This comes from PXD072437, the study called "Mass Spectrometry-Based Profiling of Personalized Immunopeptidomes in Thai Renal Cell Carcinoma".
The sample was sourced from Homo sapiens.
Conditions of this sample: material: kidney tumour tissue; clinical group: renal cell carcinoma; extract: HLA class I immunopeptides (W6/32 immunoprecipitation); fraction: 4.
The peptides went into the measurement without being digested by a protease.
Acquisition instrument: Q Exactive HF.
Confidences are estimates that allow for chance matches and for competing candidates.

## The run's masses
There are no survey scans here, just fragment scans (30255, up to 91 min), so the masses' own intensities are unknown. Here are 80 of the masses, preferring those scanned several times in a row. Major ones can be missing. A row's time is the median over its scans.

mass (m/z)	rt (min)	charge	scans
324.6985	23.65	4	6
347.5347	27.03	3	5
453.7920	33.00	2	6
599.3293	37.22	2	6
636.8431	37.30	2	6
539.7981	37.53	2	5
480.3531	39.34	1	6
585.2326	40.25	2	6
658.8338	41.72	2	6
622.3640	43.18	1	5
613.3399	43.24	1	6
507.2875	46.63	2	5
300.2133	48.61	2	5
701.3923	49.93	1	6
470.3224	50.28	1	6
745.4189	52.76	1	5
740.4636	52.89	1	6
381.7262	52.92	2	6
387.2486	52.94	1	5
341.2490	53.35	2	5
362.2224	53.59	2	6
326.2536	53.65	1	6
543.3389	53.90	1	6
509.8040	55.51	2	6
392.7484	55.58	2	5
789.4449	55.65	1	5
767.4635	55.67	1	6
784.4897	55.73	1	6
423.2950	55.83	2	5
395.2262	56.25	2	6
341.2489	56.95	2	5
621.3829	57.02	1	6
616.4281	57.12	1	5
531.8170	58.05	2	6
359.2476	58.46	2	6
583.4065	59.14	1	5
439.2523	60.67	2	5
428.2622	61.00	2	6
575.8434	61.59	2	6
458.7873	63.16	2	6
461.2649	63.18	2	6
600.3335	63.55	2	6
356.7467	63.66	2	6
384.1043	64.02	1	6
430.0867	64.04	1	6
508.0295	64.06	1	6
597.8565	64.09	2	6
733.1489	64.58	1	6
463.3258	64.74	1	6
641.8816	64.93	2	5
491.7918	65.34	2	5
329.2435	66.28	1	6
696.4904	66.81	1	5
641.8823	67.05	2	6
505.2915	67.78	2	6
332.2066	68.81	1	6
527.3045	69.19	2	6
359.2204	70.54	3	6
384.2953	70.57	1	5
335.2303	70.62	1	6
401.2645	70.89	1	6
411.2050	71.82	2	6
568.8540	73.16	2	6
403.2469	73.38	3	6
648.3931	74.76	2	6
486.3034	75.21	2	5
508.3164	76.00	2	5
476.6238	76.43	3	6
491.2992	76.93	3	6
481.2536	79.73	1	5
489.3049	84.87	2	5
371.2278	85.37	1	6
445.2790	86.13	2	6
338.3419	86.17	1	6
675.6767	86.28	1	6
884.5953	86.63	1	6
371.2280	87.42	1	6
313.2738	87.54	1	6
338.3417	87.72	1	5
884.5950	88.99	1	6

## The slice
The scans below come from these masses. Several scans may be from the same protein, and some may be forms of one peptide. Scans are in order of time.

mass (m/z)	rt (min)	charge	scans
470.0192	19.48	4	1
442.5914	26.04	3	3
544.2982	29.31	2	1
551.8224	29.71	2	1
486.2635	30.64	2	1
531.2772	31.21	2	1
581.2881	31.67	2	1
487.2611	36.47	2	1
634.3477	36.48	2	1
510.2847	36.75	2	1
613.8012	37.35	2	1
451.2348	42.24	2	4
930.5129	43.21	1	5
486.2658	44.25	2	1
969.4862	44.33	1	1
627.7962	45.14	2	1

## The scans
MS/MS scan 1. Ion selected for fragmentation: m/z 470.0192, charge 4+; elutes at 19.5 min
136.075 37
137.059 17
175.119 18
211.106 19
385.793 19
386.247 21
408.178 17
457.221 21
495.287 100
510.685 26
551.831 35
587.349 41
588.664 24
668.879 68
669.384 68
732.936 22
Likeliest peptide: LNNAKYAISMARKIGAR
Chance of being right: 0.99
Protein: Plastin-2 (LCP1, P13796)
What each peak is:
136.075 37 imm. Y
137.059 17 unknown
175.119 18 y1
211.106 19 b2-NH3
385.793 19 unknown
386.247 21 y7 2+
408.178 17 unknown
457.221 21 unknown
495.287 100 y9 2+
510.685 26 unknown
551.831 35 y10 2+
587.349 41 y11 2+
588.664 24 y16 3+
668.879 68 y12 2+
669.384 68 y12 2+ isotope
732.936 22 y13 2+

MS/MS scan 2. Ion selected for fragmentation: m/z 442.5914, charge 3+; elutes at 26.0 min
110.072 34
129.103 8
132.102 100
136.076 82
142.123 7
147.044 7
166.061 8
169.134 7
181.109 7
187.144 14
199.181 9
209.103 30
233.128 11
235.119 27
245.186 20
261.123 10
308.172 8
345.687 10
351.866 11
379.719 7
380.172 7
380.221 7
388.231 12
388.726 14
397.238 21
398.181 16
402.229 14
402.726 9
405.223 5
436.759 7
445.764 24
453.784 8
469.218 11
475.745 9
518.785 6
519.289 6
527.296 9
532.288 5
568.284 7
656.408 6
Likeliest peptide: YPHAVGKNTLLI
Chance of being right: 0.99
Protein: Dolichyl-diphosphooligosaccharide--protein glycosyltransferase 48 kDa subunit (DDOST, P39656)
What each peak is:
110.072 34 imm. H
129.103 8 unknown
132.102 100 y1
136.076 82 imm. Y
142.123 7 unknown
147.044 7 unknown
166.061 8 unknown
169.134 7 unknown
181.109 7 int HA-CO
187.144 14 unknown
199.181 9 unknown
209.103 30 int HA
233.128 11 a2
235.119 27 int PH
245.186 20 y2
261.123 10 b2
308.172 8 int HAV
345.687 10 unknown
351.866 11 unknown
379.719 7 unknown
380.172 7 b3-H2O
380.221 7 unknown
388.231 12 unknown
388.726 14 unknown
397.238 21 unknown
398.181 16 b3
402.229 14 unknown
402.726 9 unknown
405.223 5 int PHAV
436.759 7 unknown
445.764 24 unknown
453.784 8 unknown
469.218 11 b4
475.745 9 b9-H2O 2+
518.785 6 unknown
519.289 6 unknown
527.296 9 unknown
532.288 5 b10-H2O 2+
568.284 7 b5
656.408 6 unknown

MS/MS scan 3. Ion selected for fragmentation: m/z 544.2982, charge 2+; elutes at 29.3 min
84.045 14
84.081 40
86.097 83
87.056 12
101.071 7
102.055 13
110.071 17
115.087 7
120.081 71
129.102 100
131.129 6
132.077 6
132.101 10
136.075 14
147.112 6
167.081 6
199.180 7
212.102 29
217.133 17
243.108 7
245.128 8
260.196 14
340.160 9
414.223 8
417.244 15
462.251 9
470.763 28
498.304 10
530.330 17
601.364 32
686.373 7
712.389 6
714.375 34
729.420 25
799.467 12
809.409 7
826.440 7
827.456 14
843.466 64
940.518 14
Likeliest peptide: FPNQALREI
Chance of being right: 0.99
Protein: Cyclin-dependent kinase 20 (CDK20, Q8IZL9)
What each peak is:
84.045 14 imm. E-H2O
84.081 40 unknown
86.097 83 imm. L/I
87.056 12 imm. N
101.071 7 imm. Q
102.055 13 imm. E
110.071 17 unknown
115.087 7 unknown
120.081 71 imm. F
129.102 100 unknown
131.129 6 unknown
132.077 6 unknown
132.101 10 y1
136.075 14 unknown
147.112 6 unknown
167.081 6 unknown
199.180 7 unknown
212.102 29 int PN
217.133 17 a2
243.108 7 int NQ
245.128 8 b2
260.196 14 unknown
340.160 9 int PNQ
414.223 8 unknown
417.244 15 y3
462.251 9 y8-NH3 2+
470.763 28 y8 2+
498.304 10 unknown
530.330 17 y4
601.364 32 y5
686.373 7 unknown
712.389 6 unknown
714.375 34 unknown
729.420 25 y6
799.467 12 unknown
809.409 7 unknown
826.440 7 y7-NH3
827.456 14 b7
843.466 64 y7
940.518 14 y8

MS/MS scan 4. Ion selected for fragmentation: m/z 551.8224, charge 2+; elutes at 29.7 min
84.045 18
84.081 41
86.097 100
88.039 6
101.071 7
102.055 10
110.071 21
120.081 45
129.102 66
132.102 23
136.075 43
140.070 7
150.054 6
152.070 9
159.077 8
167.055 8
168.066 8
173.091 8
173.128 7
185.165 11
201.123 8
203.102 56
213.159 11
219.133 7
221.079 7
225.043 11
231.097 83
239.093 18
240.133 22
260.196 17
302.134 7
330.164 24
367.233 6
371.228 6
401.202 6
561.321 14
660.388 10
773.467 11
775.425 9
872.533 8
Likeliest peptide: TEVLVTAEKL
Chance of being right: 0.99
Protein: Protein angel homolog 2 (ANGEL2, Q5VTE6)
What each peak is:
84.045 18 imm. E-H2O
84.081 41 imm. K-NH3
86.097 100 imm. L/I
88.039 6 unknown
101.071 7 unknown
102.055 10 imm. E
110.071 21 unknown
120.081 45 unknown
129.102 66 unknown
132.102 23 y1
136.075 43 unknown
140.070 7 unknown
150.054 6 unknown
152.070 9 unknown
159.077 8 unknown
167.055 8 unknown
168.066 8 unknown
173.091 8 int TA
173.128 7 int VT-CO
185.165 11 int VL-CO
201.123 8 int VT
203.102 56 a2
213.159 11 int VL
219.133 7 unknown
221.079 7 unknown
225.043 11 unknown
231.097 83 b2
239.093 18 unknown
240.133 22 unknown
260.196 17 y2
302.134 7 int TAE
330.164 24 b3
367.233 6 unknown
371.228 6 y3-H2O
401.202 6 int VTAE
561.321 14 y5
660.388 10 y6
773.467 11 y7
775.425 9 unknown
872.533 8 y8

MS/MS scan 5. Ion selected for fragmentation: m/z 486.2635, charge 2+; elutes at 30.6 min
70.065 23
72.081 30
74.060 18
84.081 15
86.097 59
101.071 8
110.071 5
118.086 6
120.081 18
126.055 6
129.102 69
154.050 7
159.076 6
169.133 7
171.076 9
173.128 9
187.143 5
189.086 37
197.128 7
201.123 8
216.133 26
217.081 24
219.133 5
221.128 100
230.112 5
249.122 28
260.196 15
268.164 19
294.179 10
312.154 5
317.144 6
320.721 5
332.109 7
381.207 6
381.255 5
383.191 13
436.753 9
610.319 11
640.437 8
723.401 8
Likeliest peptide: TFISAASKF
Chance of being right: 0.98
Protein: Solute carrier family 66 member 3 (SLC66A3, Q8N755)
What each peak is:
70.065 23 unknown
72.081 30 unknown
74.060 18 a1
84.081 15 imm. K-NH3
86.097 59 imm. L/I
101.071 8 unknown
110.071 5 unknown
118.086 6 unknown
120.081 18 imm. F
126.055 6 unknown
129.102 69 unknown
154.050 7 unknown
159.076 6 unknown
169.133 7 unknown
171.076 9 unknown
173.128 9 unknown
187.143 5 unknown
189.086 37 unknown
197.128 7 unknown
201.123 8 unknown
216.133 26 unknown
217.081 24 unknown
219.133 5 unknown
221.128 100 a2
230.112 5 int SAA
249.122 28 b2
260.196 15 unknown
268.164 19 unknown
294.179 10 y2
312.154 5 unknown
317.144 6 int SAAS
320.721 5 unknown
332.109 7 unknown
381.207 6 y3
381.255 5 unknown
383.191 13 unknown
436.753 9 unknown
610.319 11 y6
640.437 8 unknown
723.401 8 y7

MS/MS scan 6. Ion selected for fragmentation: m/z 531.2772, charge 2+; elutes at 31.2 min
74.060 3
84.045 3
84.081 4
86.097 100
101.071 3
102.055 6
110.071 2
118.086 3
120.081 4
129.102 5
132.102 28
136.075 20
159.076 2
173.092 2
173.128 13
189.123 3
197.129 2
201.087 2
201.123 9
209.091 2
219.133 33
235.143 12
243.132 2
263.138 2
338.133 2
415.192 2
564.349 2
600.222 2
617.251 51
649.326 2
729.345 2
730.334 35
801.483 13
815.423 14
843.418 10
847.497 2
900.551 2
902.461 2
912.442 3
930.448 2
Likeliest peptide: REESDIISL
Chance of being right: 0.99
Protein: Formin-1 (FMN1, Q68DA7)
What each peak is:
74.060 3 unknown
84.045 3 imm. E-H2O
84.081 4 unknown
86.097 100 imm. L/I
101.071 3 unknown
102.055 6 imm. E
110.071 2 unknown
118.086 3 unknown
120.081 4 unknown
129.102 5 unknown
132.102 28 y1
136.075 20 unknown
159.076 2 unknown
173.092 2 unknown
173.128 13 unknown
189.123 3 unknown
197.129 2 unknown
201.087 2 unknown
201.123 9 y2-H2O
209.091 2 unknown
219.133 33 y2
235.143 12 unknown
243.132 2 unknown
263.138 2 unknown
338.133 2 unknown
415.192 2 b3
564.349 2 unknown
600.222 2 b5-NH3
617.251 51 b5
649.326 2 unknown
729.345 2 unknown
730.334 35 b6
801.483 13 unknown
815.423 14 a7
843.418 10 b7
847.497 2 unknown
900.551 2 unknown
902.461 2 a8
912.442 3 b8-H2O
930.448 2 b8

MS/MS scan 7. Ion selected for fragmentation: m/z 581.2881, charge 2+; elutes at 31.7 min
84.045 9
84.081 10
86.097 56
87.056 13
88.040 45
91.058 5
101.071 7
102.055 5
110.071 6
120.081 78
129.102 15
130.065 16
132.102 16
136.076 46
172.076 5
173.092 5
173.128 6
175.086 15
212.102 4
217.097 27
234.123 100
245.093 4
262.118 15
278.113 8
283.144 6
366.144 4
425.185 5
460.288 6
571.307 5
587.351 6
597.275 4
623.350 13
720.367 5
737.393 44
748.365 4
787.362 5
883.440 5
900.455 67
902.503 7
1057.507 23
Likeliest peptide: NFYNYRTAL
Chance of being right: 0.99
Protein: Ras-GEF domain-containing family member 1B (RASGEF1B, Q0VAM2)
What each peak is:
84.045 9 unknown
84.081 10 unknown
86.097 56 imm. L/I
87.056 13 a1
88.040 45 unknown
91.058 5 unknown
101.071 7 unknown
102.055 5 unknown
110.071 6 unknown
120.081 78 imm. F
129.102 15 unknown
130.065 16 unknown
132.102 16 y1
136.076 46 imm. Y
172.076 5 unknown
173.092 5 int TA
173.128 6 unknown
175.086 15 unknown
212.102 4 unknown
217.097 27 unknown
234.123 100 a2
245.093 4 b2-NH3
262.118 15 b2
278.113 8 int YN
283.144 6 unknown
366.144 4 unknown
425.185 5 b3
460.288 6 y4
571.307 5 unknown
587.351 6 unknown
597.275 4 int YNYR
623.350 13 y5
720.367 5 y6-NH3
737.393 44 y6
748.365 4 unknown
787.362 5 unknown
883.440 5 unknown
900.455 67 y7
902.503 7 unknown
1057.507 23 unknown

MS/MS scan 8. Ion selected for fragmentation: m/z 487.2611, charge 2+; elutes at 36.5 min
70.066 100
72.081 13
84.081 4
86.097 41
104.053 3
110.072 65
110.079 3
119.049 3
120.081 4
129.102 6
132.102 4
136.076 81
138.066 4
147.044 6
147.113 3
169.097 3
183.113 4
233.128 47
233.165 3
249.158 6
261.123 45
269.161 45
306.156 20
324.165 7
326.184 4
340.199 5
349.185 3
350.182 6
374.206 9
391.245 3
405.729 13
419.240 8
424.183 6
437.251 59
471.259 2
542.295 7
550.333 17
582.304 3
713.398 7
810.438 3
Likeliest peptide: YPYIPAHI
Chance of being right: 0.99
Protein: Cleavage and polyadenylation specificity factor subunit 5 (NUDT21, O43809)
What each peak is:
70.066 100 imm. P
72.081 13 unknown
84.081 4 unknown
86.097 41 imm. L/I
104.053 3 unknown
110.072 65 imm. H
110.079 3 unknown
119.049 3 unknown
120.081 4 unknown
129.102 6 unknown
132.102 4 y1
136.076 81 imm. Y
138.066 4 unknown
147.044 6 unknown
147.113 3 unknown
169.097 3 int PA
183.113 4 unknown
233.128 47 a2
233.165 3 unknown
249.158 6 unknown
261.123 45 b2
269.161 45 y2
306.156 20 int PAH
324.165 7 unknown
326.184 4 unknown
340.199 5 y3
349.185 3 unknown
350.182 6 unknown
374.206 9 int PYI
391.245 3 unknown
405.729 13 y7 2+
419.240 8 y4-H2O
424.183 6 b3
437.251 59 y4
471.259 2 int PYIP
542.295 7 int PYIPA
550.333 17 y5
582.304 3 unknown
713.398 7 y6
810.438 3 unknown

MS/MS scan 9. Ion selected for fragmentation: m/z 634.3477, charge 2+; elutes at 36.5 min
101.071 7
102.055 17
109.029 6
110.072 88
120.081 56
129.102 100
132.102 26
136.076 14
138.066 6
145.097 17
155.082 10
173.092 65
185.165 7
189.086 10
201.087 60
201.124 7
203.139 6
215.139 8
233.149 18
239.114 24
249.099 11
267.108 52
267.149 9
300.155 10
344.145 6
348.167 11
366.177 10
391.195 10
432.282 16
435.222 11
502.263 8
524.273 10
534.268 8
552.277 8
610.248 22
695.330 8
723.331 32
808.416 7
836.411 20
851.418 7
Likeliest peptide: HEVEDLIKTAI
Chance of being right: 0.99
Protein: Phenazine biosynthesis-like domain-containing protein (PBLD, P30039)
What each peak is:
101.071 7 unknown
102.055 17 imm. E
109.029 6 unknown
110.072 88 imm. H
120.081 56 unknown
129.102 100 unknown
132.102 26 y1
136.076 14 unknown
138.066 6 unknown
145.097 17 unknown
155.082 10 unknown
173.092 65 unknown
185.165 7 unknown
189.086 10 unknown
201.087 60 unknown
201.124 7 unknown
203.139 6 y2
215.139 8 unknown
233.149 18 unknown
239.114 24 a2
249.099 11 b2-H2O
267.108 52 b2
267.149 9 unknown
300.155 10 unknown
344.145 6 int VED
348.167 11 b3-H2O
366.177 10 b3
391.195 10 unknown
432.282 16 y4
435.222 11 unknown
502.263 8 unknown
524.273 10 b9-H2O 2+
534.268 8 unknown
552.277 8 unknown
610.248 22 b5
695.330 8 unknown
723.331 32 b6
808.416 7 a7
836.411 20 b7
851.418 7 unknown

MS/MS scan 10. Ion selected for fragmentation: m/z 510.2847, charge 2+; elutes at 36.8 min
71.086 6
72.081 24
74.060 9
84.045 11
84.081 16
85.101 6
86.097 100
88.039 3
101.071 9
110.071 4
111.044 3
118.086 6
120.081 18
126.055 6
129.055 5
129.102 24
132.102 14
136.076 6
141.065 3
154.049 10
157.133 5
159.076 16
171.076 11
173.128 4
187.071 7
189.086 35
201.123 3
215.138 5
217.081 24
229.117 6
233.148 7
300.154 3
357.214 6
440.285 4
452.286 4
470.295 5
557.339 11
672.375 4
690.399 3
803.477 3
Likeliest peptide: SELDKLTTL
Chance of being right: 0.98
Protein: Serine/threonine-protein kinase MRCK alpha (CDC42BPA, Q5VT25)
What each peak is:
71.086 6 unknown
72.081 24 unknown
74.060 9 imm. T
84.045 11 imm. E-H2O
84.081 16 imm. K-NH3
85.101 6 unknown
86.097 100 imm. L/I
88.039 3 imm. D
101.071 9 unknown
110.071 4 unknown
111.044 3 unknown
118.086 6 unknown
120.081 18 unknown
126.055 6 unknown
129.055 5 unknown
129.102 24 unknown
132.102 14 y1
136.076 6 unknown
141.065 3 unknown
154.049 10 unknown
157.133 5 unknown
159.076 16 unknown
171.076 11 unknown
173.128 4 unknown
187.071 7 unknown
189.086 35 a2
201.123 3 int LD-CO
215.138 5 y2-H2O
217.081 24 b2
229.117 6 int LD
233.148 7 y2
300.154 3 unknown
357.214 6 unknown
440.285 4 unknown
452.286 4 unknown
470.295 5 int LDKL
557.339 11 unknown
672.375 4 unknown
690.399 3 y6
803.477 3 y7

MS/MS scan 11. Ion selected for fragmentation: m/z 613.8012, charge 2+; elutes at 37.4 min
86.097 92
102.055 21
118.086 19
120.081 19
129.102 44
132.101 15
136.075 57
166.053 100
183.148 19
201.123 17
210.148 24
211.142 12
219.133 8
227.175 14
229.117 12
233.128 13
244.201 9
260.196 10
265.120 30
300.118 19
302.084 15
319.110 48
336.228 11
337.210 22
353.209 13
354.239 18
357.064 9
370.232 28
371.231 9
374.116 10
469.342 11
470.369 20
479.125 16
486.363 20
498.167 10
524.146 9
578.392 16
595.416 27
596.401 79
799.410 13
Likeliest peptide: KEILDEAYVM[Oxidation]
Chance of being right: 0.90
Protein: Epidermal growth factor receptor (EGFR, P00533) (or a close relative)
What each peak is:
86.097 92 imm. L/I
102.055 21 imm. E
118.086 19 unknown
120.081 19 unknown
129.102 44 unknown
132.101 15 unknown
136.075 57 imm. Y
166.053 100 y1
183.148 19 unknown
201.123 17 y2-CH4SO
210.148 24 unknown
211.142 12 unknown
219.133 8 unknown
227.175 14 unknown
229.117 12 unknown
233.128 13 unknown
244.201 9 unknown
260.196 10 unknown
265.120 30 y2
300.118 19 unknown
302.084 15 unknown
319.110 48 unknown
336.228 11 unknown
337.210 22 unknown
353.209 13 unknown
354.239 18 unknown
357.064 9 unknown
370.232 28 unknown
371.231 9 b3
374.116 10 unknown
469.342 11 unknown
470.369 20 unknown
479.125 16 unknown
486.363 20 unknown
498.167 10 unknown
524.146 9 unknown
578.392 16 unknown
595.416 27 unknown
596.401 79 unknown
799.410 13 b7

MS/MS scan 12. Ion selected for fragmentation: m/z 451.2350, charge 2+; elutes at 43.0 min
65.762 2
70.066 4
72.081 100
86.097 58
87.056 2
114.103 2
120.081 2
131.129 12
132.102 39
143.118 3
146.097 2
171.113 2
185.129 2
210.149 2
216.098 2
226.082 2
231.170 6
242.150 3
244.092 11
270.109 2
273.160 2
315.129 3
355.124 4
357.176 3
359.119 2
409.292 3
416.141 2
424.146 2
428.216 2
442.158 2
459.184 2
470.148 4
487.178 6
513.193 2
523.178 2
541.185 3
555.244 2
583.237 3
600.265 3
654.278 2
Likeliest peptide: NEDGALAVL
Chance of being right: 0.99
Protein: Heterogeneous nuclear ribonucleoprotein Q (SYNCRIP, O60506)
What each peak is:
65.762 2 unknown
70.066 4 unknown
72.081 100 imm. V
86.097 58 imm. L/I
87.056 2 a1
114.103 2 unknown
120.081 2 unknown
131.129 12 unknown
132.102 39 y1
143.118 3 int AV-CO
146.097 2 unknown
171.113 2 int AV
185.129 2 int AL
210.149 2 unknown
216.098 2 a2
226.082 2 b2-H2O
231.170 6 y2
242.150 3 int GAL
244.092 11 b2
270.109 2 unknown
273.160 2 unknown
315.129 3 unknown
355.124 4 unknown
357.176 3 int DGAL
359.119 2 b3
409.292 3 unknown
416.141 2 b4
424.146 2 unknown
428.216 2 unknown
442.158 2 unknown
459.184 2 a5
470.148 4 b5-NH3
487.178 6 b5
513.193 2 unknown
523.178 2 unknown
541.185 3 unknown
555.244 2 unknown
583.237 3 b6-NH3
600.265 3 b6
654.278 2 b7-NH3

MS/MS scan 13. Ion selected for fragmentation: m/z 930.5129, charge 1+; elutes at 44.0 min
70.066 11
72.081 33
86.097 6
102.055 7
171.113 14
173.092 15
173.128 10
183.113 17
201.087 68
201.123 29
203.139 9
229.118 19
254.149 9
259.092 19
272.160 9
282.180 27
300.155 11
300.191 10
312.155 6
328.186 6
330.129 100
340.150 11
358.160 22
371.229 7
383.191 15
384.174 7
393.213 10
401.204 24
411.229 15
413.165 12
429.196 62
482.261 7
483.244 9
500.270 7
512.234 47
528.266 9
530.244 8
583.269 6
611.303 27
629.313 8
Likeliest peptide: AEEVVTVAL
Chance of being right: 0.98
Protein: UBX domain-containing protein 8 (UBXN8, O00124)
What each peak is:
70.066 11 unknown
72.081 33 imm. V
86.097 6 imm. L/I
102.055 7 imm. E
171.113 14 int VA
173.092 15 a2
173.128 10 int VT-CO
183.113 17 int VT-H2O
201.087 68 b2
201.123 29 int VT
203.139 9 y2
229.118 19 int EV
254.149 9 int TVA-H2O
259.092 19 int EE
272.160 9 int TVA
282.180 27 int VVT-H2O
300.155 11 unknown
300.191 10 int VVT
312.155 6 unknown
328.186 6 int EVV
330.129 100 b3
340.150 11 int EEV-H2O
358.160 22 int EEV
371.229 7 int VTVA
383.191 15 unknown
384.174 7 unknown
393.213 10 unknown
401.204 24 a4
411.229 15 unknown
413.165 12 unknown
429.196 62 b4
482.261 7 unknown
483.244 9 unknown
500.270 7 a5
512.234 47 unknown
528.266 9 b5
530.244 8 unknown
583.269 6 unknown
611.303 27 b6-H2O
629.313 8 b6

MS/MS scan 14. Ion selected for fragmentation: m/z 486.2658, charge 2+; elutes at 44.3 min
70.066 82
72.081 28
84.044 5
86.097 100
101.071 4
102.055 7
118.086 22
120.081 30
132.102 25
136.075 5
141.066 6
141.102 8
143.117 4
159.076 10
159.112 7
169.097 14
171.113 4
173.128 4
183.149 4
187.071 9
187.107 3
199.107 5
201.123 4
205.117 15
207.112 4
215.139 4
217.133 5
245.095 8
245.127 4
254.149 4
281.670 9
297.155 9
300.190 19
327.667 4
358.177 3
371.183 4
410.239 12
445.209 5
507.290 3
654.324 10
Likeliest peptide: LPAQPM[Oxidation]ISV
Chance of being right: 0.99
Protein: Kynurenine 3-monooxygenase (KMO, O15229)
What each peak is:
70.066 82 imm. P
72.081 28 imm. V
84.044 5 imm. Q-NH3
86.097 100 imm. L/I
101.071 4 imm. Q
102.055 7 unknown
118.086 22 y1
120.081 30 unknown
132.102 25 unknown
136.075 5 unknown
141.066 6 unknown
141.102 8 int PA-CO
143.117 4 unknown
159.076 10 unknown
159.112 7 unknown
169.097 14 int PA
171.113 4 unknown
173.128 4 int IS-CO
183.149 4 a2
187.071 9 unknown
187.107 3 y2-H2O
199.107 5 unknown
201.123 4 int IS
205.117 15 y2
207.112 4 unknown
215.139 4 unknown
217.133 5 unknown
245.095 8 int PM[Oxidation]
245.127 4 unknown
254.149 4 unknown
281.670 9 unknown
297.155 9 int PAQ
300.190 19 y3-H2O
327.667 4 unknown
358.177 3 int PM[Oxidation]I
371.183 4 unknown
410.239 12 b4
445.209 5 int PM[Oxidation]IS
507.290 3 b5
654.324 10 b6

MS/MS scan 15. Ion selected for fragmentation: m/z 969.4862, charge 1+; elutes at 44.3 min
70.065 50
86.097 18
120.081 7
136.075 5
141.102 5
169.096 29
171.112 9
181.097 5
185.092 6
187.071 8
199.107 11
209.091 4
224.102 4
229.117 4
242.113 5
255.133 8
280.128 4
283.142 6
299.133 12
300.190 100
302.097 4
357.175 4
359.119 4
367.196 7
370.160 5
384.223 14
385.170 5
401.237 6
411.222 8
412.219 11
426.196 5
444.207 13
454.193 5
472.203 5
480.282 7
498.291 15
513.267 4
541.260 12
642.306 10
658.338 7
Likeliest peptide: GEDGLPTPAL
Chance of being right: 0.99
Protein: Neuferricin (CYB5D2, Q8WUJ1)
What each peak is:
70.065 50 imm. P
86.097 18 imm. L/I
120.081 7 unknown
136.075 5 unknown
141.102 5 int PA-CO
169.096 29 int PA
171.112 9 int GL
181.097 5 int PT-H2O
185.092 6 unknown
187.071 8 b2
199.107 11 int PT
209.091 4 unknown
224.102 4 unknown
229.117 4 unknown
242.113 5 unknown
255.133 8 unknown
280.128 4 unknown
283.142 6 unknown
299.133 12 unknown
300.190 100 y3
302.097 4 b3
357.175 4 unknown
359.119 4 b4
367.196 7 int PTPA
370.160 5 unknown
384.223 14 unknown
385.170 5 unknown
401.237 6 y4
411.222 8 unknown
412.219 11 unknown
426.196 5 unknown
444.207 13 a5
454.193 5 b5-H2O
472.203 5 b5
480.282 7 y5-H2O
498.291 15 y5
513.267 4 unknown
541.260 12 unknown
642.306 10 unknown
658.338 7 unknown

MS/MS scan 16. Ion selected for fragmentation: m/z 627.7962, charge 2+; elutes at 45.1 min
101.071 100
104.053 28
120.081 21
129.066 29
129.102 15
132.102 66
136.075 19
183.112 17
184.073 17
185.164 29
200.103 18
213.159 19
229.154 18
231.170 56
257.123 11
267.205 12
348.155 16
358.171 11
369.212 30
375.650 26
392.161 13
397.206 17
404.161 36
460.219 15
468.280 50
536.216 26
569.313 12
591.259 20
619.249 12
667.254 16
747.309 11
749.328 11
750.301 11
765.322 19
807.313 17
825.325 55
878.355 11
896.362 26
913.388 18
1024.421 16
Likeliest peptide: MPYSGMTGAQVI
Chance of being right: 0.99
Protein: Tyrosine-protein kinase FRK (FRK, P42685)
What each peak is:
101.071 100 imm. Q
104.053 28 imm. M
120.081 21 unknown
129.066 29 unknown
129.102 15 unknown
132.102 66 y1
136.075 19 imm. Y
183.112 17 unknown
184.073 17 unknown
185.164 29 unknown
200.103 18 unknown
213.159 19 y2-H2O
229.154 18 unknown
231.170 56 y2
257.123 11 int GAQ
267.205 12 unknown
348.155 16 int PYS
358.171 11 int TGAQ
369.212 30 unknown
375.650 26 unknown
392.161 13 b3
397.206 17 unknown
404.161 36 unknown
460.219 15 unknown
468.280 50 unknown
536.216 26 b5
569.313 12 unknown
591.259 20 unknown
619.249 12 unknown
667.254 16 b6
747.309 11 unknown
749.328 11 unknown
750.301 11 unknown
765.322 19 unknown
807.313 17 b8-H2O
825.325 55 b8
878.355 11 b9-H2O
896.362 26 b9
913.388 18 unknown
1024.421 16 b10

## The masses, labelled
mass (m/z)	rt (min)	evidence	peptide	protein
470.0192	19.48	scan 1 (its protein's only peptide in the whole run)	LNNAKYAISMARKIGAR	LCP1 (rests on one peptide)
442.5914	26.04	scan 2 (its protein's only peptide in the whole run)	YPHAVGKNTLLI	DDOST (rests on one peptide)
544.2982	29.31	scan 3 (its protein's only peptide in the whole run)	FPNQALREI	CDK20 (rests on one peptide)
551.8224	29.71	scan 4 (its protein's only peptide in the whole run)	TEVLVTAEKL	ANGEL2 (rests on one peptide)
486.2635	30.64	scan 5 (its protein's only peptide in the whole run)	TFISAASKF	SLC66A3 (rests on one peptide)
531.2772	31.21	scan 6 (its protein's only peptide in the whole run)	REESDIISL	FMN1 (rests on one peptide)
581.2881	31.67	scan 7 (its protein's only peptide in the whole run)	NFYNYRTAL	RASGEF1B (rests on one peptide)
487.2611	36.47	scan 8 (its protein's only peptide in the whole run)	YPYIPAHI	NUDT21 (rests on one peptide)
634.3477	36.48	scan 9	HEVEDLIKTAI	PBLD
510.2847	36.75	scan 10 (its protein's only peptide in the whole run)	SELDKLTTL	CDC42BPA (rests on one peptide)
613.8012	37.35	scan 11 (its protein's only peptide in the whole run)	KEILDEAYVM[Oxidation]	EGFR (or a close relative) (rests on one peptide)
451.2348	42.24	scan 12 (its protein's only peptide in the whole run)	NEDGALAVL	SYNCRIP (rests on one peptide)
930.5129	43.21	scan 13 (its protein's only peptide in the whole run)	AEEVVTVAL	UBXN8 (rests on one peptide)
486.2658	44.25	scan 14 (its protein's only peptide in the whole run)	LPAQPM[Oxidation]ISV	KMO (rests on one peptide)
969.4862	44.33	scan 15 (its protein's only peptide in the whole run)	GEDGLPTPAL	CYB5D2 (rests on one peptide)
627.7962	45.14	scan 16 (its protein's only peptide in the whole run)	MPYSGMTGAQVI	FRK (rests on one peptide)